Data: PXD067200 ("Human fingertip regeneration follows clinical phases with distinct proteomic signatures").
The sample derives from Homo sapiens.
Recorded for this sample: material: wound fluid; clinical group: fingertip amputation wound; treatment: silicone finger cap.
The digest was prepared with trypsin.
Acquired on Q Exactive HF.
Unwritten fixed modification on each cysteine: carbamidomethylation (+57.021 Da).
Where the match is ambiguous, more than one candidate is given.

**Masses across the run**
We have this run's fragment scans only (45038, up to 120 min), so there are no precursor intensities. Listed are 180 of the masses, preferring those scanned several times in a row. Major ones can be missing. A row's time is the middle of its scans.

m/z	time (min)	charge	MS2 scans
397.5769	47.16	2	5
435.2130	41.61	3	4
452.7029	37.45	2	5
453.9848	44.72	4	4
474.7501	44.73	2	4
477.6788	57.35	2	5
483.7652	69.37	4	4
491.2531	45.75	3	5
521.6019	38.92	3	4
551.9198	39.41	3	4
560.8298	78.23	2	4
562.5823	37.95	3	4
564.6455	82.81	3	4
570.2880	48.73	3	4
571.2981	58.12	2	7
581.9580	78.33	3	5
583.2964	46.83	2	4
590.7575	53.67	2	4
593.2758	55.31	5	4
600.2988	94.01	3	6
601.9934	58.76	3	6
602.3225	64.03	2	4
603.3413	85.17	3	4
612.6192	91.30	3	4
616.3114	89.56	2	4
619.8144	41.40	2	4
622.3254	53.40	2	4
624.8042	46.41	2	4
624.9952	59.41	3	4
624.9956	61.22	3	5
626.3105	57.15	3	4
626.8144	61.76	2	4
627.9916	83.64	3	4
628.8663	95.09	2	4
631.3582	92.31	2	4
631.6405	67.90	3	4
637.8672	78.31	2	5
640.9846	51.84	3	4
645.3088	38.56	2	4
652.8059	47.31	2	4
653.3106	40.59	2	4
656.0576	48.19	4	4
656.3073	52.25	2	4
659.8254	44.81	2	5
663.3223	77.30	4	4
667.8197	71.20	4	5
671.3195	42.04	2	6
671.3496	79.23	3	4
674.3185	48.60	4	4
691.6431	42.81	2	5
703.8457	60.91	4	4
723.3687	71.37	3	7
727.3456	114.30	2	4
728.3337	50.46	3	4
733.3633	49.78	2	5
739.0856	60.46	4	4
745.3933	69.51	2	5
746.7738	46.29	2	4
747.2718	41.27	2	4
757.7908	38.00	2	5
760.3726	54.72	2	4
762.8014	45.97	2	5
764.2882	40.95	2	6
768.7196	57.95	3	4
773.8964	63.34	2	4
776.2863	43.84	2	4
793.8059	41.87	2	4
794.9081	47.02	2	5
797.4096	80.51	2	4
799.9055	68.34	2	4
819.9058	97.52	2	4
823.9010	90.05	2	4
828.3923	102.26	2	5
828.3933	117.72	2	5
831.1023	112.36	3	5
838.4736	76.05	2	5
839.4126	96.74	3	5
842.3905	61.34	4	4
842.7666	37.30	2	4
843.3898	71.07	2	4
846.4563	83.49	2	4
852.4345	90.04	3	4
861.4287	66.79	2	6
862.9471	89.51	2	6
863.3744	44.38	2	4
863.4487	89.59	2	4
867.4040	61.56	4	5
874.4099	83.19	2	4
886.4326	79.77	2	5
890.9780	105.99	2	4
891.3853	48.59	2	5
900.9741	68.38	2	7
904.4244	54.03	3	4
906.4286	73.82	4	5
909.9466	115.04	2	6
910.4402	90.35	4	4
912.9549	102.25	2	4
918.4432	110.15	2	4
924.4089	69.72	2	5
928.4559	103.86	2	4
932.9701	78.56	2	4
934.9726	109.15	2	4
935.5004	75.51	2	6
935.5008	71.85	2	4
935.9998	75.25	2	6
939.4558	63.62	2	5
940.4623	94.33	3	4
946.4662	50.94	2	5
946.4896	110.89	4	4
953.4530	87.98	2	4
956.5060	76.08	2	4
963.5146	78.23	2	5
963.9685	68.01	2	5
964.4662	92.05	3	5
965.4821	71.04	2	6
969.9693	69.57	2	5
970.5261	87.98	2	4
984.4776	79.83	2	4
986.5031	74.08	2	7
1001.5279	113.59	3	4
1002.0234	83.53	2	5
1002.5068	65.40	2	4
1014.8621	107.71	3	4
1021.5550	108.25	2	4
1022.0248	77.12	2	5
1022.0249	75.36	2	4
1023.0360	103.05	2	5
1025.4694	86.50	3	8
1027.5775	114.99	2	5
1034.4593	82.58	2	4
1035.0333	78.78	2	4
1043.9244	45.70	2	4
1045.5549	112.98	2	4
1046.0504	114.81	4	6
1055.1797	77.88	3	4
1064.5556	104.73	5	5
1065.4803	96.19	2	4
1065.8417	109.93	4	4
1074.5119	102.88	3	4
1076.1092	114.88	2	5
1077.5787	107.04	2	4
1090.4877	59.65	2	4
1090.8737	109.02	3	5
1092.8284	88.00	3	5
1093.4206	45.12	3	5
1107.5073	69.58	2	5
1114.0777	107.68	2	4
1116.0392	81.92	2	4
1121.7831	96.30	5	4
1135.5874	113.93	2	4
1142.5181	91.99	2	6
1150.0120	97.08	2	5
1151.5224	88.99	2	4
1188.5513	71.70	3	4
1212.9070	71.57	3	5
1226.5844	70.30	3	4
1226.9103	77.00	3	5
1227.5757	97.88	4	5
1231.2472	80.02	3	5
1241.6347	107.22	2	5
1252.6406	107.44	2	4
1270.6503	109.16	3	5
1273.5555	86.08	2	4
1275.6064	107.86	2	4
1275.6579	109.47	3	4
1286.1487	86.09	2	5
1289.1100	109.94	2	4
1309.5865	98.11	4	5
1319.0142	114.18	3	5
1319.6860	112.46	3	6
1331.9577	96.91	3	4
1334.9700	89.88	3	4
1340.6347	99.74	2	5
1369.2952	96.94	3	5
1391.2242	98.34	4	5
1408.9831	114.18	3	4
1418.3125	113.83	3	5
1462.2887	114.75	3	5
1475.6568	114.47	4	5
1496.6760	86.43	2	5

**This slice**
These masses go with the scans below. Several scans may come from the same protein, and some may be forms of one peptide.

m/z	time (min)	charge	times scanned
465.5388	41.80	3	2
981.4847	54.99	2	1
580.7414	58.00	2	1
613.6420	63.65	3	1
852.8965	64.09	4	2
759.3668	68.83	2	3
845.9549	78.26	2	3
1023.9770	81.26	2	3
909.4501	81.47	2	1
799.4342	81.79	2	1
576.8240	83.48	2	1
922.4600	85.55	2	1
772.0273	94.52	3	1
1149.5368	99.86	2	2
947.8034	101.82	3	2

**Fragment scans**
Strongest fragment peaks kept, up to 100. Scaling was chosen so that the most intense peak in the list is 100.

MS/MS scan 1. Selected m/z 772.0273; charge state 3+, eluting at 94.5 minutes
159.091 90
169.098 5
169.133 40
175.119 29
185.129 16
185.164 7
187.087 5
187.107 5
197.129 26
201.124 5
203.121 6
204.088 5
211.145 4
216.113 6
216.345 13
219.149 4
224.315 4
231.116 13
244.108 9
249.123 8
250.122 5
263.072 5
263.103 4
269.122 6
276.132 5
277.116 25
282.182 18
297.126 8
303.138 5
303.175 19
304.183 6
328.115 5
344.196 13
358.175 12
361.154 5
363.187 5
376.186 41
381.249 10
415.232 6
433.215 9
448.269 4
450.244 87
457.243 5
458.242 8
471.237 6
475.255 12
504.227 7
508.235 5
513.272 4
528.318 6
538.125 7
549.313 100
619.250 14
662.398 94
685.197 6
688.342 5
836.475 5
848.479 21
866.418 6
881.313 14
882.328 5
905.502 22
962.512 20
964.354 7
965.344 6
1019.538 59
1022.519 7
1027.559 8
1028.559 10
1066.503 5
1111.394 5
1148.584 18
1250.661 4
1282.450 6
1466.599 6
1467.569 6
Assignments: 159.091: imm. W, 169.133: internal-PV-CO, 175.119: y1, 185.129: b2, 197.129: internal-PV, 211.145: internal-LP, 216.113: internal-GW-CO, 244.108: internal-GW, 263.072: internal-DM(ox), 276.132: internal-FQ, 282.182: b3, 303.175: y2, 344.196: internal-PVF, 381.249: b4, 433.215: y3-NH3, 450.244: y3, 504.227: internal-PVFC, 528.318: b5, 538.125: internal-CDM(ox)D, 549.313: y4, 619.250: internal-PVFCD, 662.398: y5, 688.342: b6, 848.479: y6, 905.502: y7, 962.512: y8, 1019.538: y9, 1148.584: y10, 1466.599: b14
Interpretation: ALPVFCDM(ox)DTEGGGWLVFQR, probability 0.99
From: Ficolin-3 (FCN3, O75636)

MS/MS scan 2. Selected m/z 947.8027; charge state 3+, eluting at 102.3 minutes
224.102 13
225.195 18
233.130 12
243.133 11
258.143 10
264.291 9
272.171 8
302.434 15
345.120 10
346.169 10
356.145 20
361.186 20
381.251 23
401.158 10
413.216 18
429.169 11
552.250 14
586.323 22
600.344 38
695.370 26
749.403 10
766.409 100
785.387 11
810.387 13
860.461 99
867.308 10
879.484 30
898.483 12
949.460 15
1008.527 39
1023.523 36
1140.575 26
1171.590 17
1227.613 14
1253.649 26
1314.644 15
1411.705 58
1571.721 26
Assignments: 225.195: a2, 243.133: internal-LE, 345.120: internal-CPS, 381.251: b3, 600.344: y5, 695.370: b6, 766.409: b7, 860.461: y7, 879.484: b8, 1008.527: b9, 1023.523: y8, 1171.590: b10, 1227.613: y10, 1253.649: b11-NH3, 1314.644: y11, 1411.705: y12, 1571.721: y13
Interpretation: (+26)-LLQEGQALEYVCPSGFYPYPVQTR, probability 0.85 / none of these, probability 0.15
From: Complement factor B (CFB, P00751)

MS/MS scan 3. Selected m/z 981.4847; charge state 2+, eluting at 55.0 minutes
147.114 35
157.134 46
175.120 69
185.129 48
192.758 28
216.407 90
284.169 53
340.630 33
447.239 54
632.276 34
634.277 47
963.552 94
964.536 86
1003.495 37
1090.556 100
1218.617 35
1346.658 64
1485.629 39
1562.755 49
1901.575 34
Assignments: 147.114: y1, 157.134: a2, 185.129: b2, 284.169: y2, 447.239: y3, 1090.556: y9, 1218.617: y10, 1346.658: y12, 1562.755: y14
Interpretation: AIGSASEGAQSSLQEVYHK, probability 0.90
From: Proteasome subunit alpha type-5 (PSMA5, P28066)

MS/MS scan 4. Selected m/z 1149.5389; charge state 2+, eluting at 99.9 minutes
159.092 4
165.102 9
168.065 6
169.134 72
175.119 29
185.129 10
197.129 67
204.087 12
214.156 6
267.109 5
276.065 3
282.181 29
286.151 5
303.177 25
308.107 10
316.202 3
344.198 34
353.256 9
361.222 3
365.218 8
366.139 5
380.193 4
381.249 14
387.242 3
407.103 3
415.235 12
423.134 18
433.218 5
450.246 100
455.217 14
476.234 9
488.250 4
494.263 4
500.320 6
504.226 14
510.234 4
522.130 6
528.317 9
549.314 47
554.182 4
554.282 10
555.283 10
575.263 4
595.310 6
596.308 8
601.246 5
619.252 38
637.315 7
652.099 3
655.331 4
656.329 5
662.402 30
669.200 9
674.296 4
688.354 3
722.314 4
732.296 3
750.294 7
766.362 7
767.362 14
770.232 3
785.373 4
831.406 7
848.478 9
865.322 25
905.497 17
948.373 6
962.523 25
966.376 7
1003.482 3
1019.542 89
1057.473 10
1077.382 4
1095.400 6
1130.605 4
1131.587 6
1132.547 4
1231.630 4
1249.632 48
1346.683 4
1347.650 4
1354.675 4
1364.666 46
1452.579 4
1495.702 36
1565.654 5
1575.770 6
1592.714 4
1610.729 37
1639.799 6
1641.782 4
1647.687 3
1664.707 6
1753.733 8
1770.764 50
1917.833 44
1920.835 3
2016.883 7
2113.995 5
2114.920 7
Relative to scan 1, this peptide measures about 16.00 Da lighter. Recurring here: that scan's y2, y3, y4, y5, y6, y7, y8 and y9.
Assignments: 159.092: imm. W, 169.134: internal-PV-CO, 175.119: y1, 185.129: b2, 197.129: internal-PV, 276.065: internal-CD, 282.181: b3, 286.151: y2-NH3, 303.177: y2, 308.107: internal-FC, 344.198: internal-PVF, 353.256: a4, 381.249: b4, 407.103: internal-CDM, 423.134: internal-FCD, 433.218: y3-NH3, 450.246: y3, 500.320: a5, 504.226: internal-PVFC, 522.130: internal-CDMD, 528.317: b5, 549.314: y4, 619.252: internal-PVFCD, 662.402: y5, 688.354: b6, 750.294: internal-PVFCDM, 785.373: b7-H2O, 848.478: y6, 905.497: y7, 962.523: y8, 1019.542: y9, 1057.473: y18^2, 1231.630: y11-H2O, 1249.632: y11, 1364.666: y12, 1495.702: y13, 1592.714: y14-H2O, 1610.729: y14, 1753.733: y15-NH3, 1770.764: y15, 1917.833: y16, 2016.883: y17
Interpretation: ALPVFCDMDTEGGGWLVFQR, probability 0.99
From: Ficolin-3 (FCN3, O75636)

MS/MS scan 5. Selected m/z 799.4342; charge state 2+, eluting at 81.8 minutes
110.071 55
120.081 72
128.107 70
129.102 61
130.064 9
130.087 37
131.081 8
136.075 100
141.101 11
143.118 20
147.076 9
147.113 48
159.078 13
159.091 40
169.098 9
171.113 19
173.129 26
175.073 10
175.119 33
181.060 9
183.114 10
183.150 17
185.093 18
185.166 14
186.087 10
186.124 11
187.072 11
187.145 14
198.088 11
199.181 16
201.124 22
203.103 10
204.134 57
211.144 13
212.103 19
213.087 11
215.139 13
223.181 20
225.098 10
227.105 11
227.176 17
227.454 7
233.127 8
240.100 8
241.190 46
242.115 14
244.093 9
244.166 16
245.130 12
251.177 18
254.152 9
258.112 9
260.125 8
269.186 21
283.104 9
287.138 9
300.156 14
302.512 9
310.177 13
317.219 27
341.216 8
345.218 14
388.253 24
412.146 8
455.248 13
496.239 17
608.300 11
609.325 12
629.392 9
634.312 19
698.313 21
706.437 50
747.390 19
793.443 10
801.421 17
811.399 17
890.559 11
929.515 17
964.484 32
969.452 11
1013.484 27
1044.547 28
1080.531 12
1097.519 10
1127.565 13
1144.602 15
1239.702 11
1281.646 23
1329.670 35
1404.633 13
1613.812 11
Assignments: 110.071: imm. H, 128.107: a1, 129.102: y1-H2O, 130.087: y1-NH3, 136.075: imm. Y, 147.113: y1, 186.124: y2-H2O, 204.134: y2, 241.190: a2, 251.177: b2-H2O, 269.186: b2, 300.156: internal-LGE, 317.219: y3, 388.253: y4, 455.248: b4, 629.392: y6, 929.515: y8, 969.452: b8, 1044.547: y9, 1097.519: b9, 1281.646: b11, 1329.670: y12
Interpretation: (ac)-LLGEVDHYQLALGK, probability 0.80 / none of these, probability 0.20
From: Ficolin-3 (FCN3, O75636), if the peptide is right

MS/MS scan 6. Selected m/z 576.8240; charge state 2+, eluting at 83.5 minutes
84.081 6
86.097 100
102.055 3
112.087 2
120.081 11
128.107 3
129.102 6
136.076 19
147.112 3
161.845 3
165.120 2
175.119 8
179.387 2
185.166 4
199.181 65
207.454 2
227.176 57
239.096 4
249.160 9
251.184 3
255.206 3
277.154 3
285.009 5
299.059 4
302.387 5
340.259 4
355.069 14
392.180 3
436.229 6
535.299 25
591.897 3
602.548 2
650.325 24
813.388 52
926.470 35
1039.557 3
Assignments: no ion series assigned
Interpretation: not identified

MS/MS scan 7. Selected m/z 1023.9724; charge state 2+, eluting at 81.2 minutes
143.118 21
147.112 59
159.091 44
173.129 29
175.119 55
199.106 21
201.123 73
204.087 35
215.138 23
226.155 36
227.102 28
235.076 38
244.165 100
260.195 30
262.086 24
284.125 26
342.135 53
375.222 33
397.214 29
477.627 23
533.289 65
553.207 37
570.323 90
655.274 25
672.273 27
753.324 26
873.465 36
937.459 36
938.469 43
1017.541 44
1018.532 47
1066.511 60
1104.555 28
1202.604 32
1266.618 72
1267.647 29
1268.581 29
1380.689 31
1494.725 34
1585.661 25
Assignments: 147.112: y1, 235.076: b2, 260.195: y2, 375.222: y3, 533.289: y5, 553.207: b5, 873.465: y9-CH4SO, 937.459: y9, 938.469: y9 iso1, 1066.511: y10, 1266.618: y12, 1494.725: y14
Interpretation: M(ox)SGNFDLSIEGM(ox)SISADLK, probability 0.99
From: Bactericidal permeability-increasing protein (BPI, P17213)

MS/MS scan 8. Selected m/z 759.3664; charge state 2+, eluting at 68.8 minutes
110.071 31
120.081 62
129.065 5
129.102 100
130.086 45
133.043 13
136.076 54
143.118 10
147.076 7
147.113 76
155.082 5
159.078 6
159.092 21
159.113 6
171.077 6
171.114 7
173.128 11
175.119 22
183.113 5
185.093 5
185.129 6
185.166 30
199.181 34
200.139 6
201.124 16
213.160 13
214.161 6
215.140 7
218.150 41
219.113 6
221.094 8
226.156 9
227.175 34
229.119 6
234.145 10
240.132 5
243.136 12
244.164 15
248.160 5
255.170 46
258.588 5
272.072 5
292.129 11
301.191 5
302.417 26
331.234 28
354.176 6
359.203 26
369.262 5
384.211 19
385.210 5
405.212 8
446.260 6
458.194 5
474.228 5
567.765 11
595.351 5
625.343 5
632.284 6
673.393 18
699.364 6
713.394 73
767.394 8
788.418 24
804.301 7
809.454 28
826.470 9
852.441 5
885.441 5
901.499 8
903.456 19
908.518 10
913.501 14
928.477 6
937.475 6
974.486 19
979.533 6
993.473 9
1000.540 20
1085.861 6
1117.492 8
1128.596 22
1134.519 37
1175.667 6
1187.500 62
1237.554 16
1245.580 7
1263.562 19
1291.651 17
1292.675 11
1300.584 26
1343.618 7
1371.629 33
Assignments: no ion series assigned
Interpretation: not identified

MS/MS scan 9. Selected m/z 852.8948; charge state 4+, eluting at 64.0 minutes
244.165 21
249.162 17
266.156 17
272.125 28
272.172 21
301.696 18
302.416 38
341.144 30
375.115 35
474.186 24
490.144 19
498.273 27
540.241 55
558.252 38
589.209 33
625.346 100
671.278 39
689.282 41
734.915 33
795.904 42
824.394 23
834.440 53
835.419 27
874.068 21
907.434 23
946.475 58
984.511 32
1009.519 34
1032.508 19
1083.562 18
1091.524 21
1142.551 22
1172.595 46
Assignments: 244.165: y2, 249.162: y4^2, 984.511: y18^2, 1172.595: y21^2
Interpretation: GVEQEDAGDYTCDTGHTQSM(ox)ASLSVRVPRPK via the M+1 peak, probability 0.45 / none of these, probability 0.55
From: Obscurin (OBSCN, Q5VST9), if the peptide is right

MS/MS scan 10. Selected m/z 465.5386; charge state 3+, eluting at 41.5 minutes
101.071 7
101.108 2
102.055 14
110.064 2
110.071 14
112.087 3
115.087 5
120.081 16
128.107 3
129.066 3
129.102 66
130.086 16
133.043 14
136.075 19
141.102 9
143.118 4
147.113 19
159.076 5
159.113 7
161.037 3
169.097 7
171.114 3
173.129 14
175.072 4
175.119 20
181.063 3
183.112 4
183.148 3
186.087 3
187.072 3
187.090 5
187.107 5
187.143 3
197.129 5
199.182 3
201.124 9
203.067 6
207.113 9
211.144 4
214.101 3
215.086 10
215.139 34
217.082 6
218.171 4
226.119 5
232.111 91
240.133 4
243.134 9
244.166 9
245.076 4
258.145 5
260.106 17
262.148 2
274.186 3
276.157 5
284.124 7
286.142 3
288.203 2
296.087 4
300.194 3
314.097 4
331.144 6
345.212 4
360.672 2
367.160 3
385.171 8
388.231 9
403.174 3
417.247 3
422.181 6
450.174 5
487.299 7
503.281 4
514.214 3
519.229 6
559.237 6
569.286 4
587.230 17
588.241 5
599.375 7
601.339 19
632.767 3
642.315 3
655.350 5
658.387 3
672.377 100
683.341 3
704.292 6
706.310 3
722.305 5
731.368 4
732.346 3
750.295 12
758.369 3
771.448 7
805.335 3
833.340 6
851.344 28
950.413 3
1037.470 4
Assignments: 102.055: imm. E, 110.071: imm. H, 112.087: imm. R-NH3, 133.043: imm. C(cam), 136.075: imm. Y, 175.119: y1, 215.139: a2, 243.134: b2, 262.148: y2, 422.181: y3, 519.229: y8^2, 559.237: y4, 704.292: y5-H2O, 722.305: y5, 833.340: y6-H2O, 851.344: y6, 950.413: y7
Interpretation: LEDSVT(fo)YHCSR, probability 0.45 / LEDSVTYHCS(fo)R, probability 0.25 / none of these, probability 0.30
From: Complement factor B (CFB, P00751), if the peptide is right

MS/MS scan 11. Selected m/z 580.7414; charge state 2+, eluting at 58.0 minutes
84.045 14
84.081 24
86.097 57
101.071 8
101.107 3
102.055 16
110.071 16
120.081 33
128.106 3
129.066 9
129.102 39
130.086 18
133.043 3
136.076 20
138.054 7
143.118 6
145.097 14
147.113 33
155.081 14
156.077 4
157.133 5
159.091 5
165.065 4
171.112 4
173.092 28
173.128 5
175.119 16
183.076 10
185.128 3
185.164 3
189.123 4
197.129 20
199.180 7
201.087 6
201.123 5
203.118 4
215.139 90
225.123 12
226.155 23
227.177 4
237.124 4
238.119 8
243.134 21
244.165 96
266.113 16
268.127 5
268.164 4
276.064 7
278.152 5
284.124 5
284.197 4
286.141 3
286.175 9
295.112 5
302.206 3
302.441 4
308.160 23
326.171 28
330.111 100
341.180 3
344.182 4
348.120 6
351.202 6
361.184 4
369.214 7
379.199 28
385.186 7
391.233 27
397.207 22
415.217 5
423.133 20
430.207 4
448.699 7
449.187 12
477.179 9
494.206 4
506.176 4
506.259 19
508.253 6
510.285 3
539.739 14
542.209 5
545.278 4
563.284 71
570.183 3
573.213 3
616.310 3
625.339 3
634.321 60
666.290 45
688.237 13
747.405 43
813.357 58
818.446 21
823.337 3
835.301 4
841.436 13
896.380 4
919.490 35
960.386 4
Assignments: 84.045: imm. E-H2O, 84.081: imm. K-NH3, 101.107: imm. K, 102.055: a1, 120.081: imm. F, 129.102: y1-H2O, 130.086: y1-NH3, 133.043: imm. C(cam), 147.113: y1, 173.092: a2, 183.076: b2-H2O, 201.087: b2, 226.155: y2-H2O, 244.165: y2, 284.124: b3-CH4SO, 330.111: b3-H2O, 348.120: b3, 391.233: y3, 423.133: internal-FCD, 477.179: b4-H2O, 506.259: y4, 666.290: y5, 813.357: y6, 960.386: y7
Interpretation: EAM(ox)FCDFPK, probability 0.99
From: Complement factor H-related protein 2 (CFHR2, P36980)

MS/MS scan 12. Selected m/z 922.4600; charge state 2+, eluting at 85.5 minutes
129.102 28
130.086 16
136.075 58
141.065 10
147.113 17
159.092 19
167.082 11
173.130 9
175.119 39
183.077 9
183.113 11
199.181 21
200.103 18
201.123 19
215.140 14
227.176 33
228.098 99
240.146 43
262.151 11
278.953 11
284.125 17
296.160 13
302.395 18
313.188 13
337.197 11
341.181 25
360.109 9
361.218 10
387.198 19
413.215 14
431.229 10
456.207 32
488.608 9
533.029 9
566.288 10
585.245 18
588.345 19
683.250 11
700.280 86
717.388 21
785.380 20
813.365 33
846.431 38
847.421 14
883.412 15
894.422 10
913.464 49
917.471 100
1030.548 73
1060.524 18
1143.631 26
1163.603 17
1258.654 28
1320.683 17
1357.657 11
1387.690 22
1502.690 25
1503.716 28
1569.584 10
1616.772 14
Assignments: 141.065: b1, 175.119: y1, 200.103: a2, 228.098: b2, 262.151: y2, 313.188: a3, 341.181: b3, 913.464: p-H2O^2, 917.471: y8, 1030.548: y9, 1503.716: y13
Interpretation: (+26)-NSISDDRLETQSLPSR, probability 0.35 / none of these, probability 0.65
From: Tyrosine-protein phosphatase non-receptor type 4 (PTPN4, P29074), if the peptide is right

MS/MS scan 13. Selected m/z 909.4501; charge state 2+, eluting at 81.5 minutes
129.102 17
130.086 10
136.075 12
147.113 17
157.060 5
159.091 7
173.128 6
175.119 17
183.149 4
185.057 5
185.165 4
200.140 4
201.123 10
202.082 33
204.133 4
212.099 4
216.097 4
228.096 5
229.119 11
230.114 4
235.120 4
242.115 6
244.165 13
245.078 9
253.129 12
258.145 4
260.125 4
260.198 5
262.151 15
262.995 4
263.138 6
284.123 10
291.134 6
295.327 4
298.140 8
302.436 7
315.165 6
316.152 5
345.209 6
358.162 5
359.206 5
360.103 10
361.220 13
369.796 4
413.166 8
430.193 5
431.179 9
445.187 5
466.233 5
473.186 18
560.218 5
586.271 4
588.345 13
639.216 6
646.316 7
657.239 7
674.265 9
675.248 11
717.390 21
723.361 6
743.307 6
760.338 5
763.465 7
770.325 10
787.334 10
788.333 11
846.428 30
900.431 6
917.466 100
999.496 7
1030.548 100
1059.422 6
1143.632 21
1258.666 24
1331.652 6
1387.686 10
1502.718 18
Assignments: 175.119: y1, 185.057: b2-NH3, 202.082: b2, 262.151: y2, 298.140: b3-NH3, 315.165: b3, 316.152: internal-ISD, 359.206: y3, 431.179: internal-ISDD, 917.466: y8, 1030.548: y9
Interpretation: NSISDDRLETQSLPSR, probability 0.55 / none of these, probability 0.45
From: Tyrosine-protein phosphatase non-receptor type 4 (PTPN4, P29074), if the peptide is right

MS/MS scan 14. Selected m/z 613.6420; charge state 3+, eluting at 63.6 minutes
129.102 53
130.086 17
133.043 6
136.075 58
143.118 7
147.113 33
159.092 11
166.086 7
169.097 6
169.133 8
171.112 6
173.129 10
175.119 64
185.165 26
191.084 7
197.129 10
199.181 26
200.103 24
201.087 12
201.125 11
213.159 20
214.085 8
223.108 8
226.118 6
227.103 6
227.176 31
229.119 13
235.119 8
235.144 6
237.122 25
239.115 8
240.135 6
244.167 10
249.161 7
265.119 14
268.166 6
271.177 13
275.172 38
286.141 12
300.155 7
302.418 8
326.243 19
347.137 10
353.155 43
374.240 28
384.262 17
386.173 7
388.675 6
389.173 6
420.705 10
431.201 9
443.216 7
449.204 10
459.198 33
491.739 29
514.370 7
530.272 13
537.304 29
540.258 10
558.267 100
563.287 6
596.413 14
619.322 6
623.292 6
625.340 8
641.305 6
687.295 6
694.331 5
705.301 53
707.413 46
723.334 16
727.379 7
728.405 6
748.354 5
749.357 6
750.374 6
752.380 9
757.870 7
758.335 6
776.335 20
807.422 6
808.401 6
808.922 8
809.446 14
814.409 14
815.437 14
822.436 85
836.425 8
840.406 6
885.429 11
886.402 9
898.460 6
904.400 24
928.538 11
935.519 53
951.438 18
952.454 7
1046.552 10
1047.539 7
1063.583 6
Assignments: 129.102: y1-H2O, 130.086: y1-NH3, 136.075: imm. Y, 143.118: internal-GL-CO, 147.113: y1, 171.112: internal-GL, 200.103: internal-AQ, 201.125: y2-NH3, 229.119: internal-ID, 239.115: b2, 275.172: y3, 286.141: internal-IDG, 347.137: internal-M(ox)AQ, 353.155: b6^2, 374.240: y4, 388.675: b7^2, 389.173: b7^2 iso1, 431.201: a4, 449.204: internal-DGLY, 459.198: b4, 530.272: a5, 537.304: y5, 540.258: b5-H2O, 558.267: b5, 641.305: b6-CH4SO, 687.295: b6-H2O, 705.301: b6, 707.413: y7, 758.335: b7-H2O, 776.335: b7, 822.436: y8, 840.406: b8-CH4SO, 904.400: b8, 935.519: y9, 1046.552: y10-NH3, 1063.583: y10
Interpretation: HTGYVM(ox)AQIDGLYVGAK, probability 0.99
From: Phospholipase B-like 1 (PLBD1, Q6P4A8)

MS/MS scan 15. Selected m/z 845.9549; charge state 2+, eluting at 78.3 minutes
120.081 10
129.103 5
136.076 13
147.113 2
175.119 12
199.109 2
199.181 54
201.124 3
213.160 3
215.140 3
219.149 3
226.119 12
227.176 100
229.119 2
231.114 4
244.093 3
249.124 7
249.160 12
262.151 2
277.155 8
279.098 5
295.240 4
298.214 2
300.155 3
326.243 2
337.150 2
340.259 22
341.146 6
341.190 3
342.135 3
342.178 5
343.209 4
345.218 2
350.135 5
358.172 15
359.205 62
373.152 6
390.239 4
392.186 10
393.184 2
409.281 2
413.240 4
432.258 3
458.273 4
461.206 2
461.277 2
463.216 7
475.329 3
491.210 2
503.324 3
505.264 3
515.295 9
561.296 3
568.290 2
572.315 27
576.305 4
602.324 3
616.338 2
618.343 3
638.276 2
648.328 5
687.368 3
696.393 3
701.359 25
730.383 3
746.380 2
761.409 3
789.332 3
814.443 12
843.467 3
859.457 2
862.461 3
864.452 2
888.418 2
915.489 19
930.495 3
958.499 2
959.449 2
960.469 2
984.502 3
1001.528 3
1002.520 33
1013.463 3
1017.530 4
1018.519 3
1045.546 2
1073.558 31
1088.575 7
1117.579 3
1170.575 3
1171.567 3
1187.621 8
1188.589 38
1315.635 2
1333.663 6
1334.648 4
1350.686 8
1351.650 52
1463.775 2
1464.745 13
Assignments: 136.076: imm. Y, 175.119: y1, 199.181: a2, 215.140: internal-TL, 227.176: b2, 249.160: internal-LY-CO, 277.155: internal-LY, 279.098: internal-YD, 300.155: internal-GEL, 340.259: b3, 390.239: internal-LLY, 475.329: a4, 503.324: b4, 505.264: internal-LLYD, 1073.558: y9, 1170.575: y10-H2O, 1171.567: y10-NH3, 1188.589: y10, 1351.650: y11, 1464.745: y12
Interpretation: LLLYDTLQGELQER, probability 0.90
From: Breast cancer metastasis-suppressor 1 (BRMS1, Q9HCU9)

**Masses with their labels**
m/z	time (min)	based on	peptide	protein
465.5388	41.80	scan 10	LEDSVT(fo)YHCSR (only a guess)	CFB, if the peptide is right
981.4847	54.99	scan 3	AIGSASEGAQSSLQEVYHK	PSMA5
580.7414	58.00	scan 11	EAM(ox)FCDFPK	CFHR2
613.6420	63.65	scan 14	HTGYVM(ox)AQIDGLYVGAK	PLBD1
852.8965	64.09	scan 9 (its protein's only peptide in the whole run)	GVEQEDAGDYTCDTGHTQSM(ox)ASLSVRVPRPK via the M+1 peak (only a guess)	OBSCN, if the peptide is right (rests on one peptide)
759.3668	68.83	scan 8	no label	-
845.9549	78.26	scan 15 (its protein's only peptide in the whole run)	LLLYDTLQGELQER	BRMS1 (rests on one peptide)
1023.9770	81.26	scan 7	M(ox)SGNFDLSIEGM(ox)SISADLK	BPI
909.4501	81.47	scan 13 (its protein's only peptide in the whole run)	NSISDDRLETQSLPSR (uncertain)	PTPN4, if the peptide is right (rests on one peptide)
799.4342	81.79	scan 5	(ac)-LLGEVDHYQLALGK (uncertain)	FCN3, if the peptide is right
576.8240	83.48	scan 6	no label	-
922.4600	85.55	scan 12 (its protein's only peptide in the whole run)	(+26)-NSISDDRLETQSLPSR (only a guess)	PTPN4, if the peptide is right (rests on one peptide)
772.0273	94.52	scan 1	ALPVFCDM(ox)DTEGGGWLVFQR	FCN3
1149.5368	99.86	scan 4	ALPVFCDMDTEGGGWLVFQR	FCN3
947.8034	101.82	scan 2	(+26)-LLQEGQALEYVCPSGFYPYPVQTR	CFB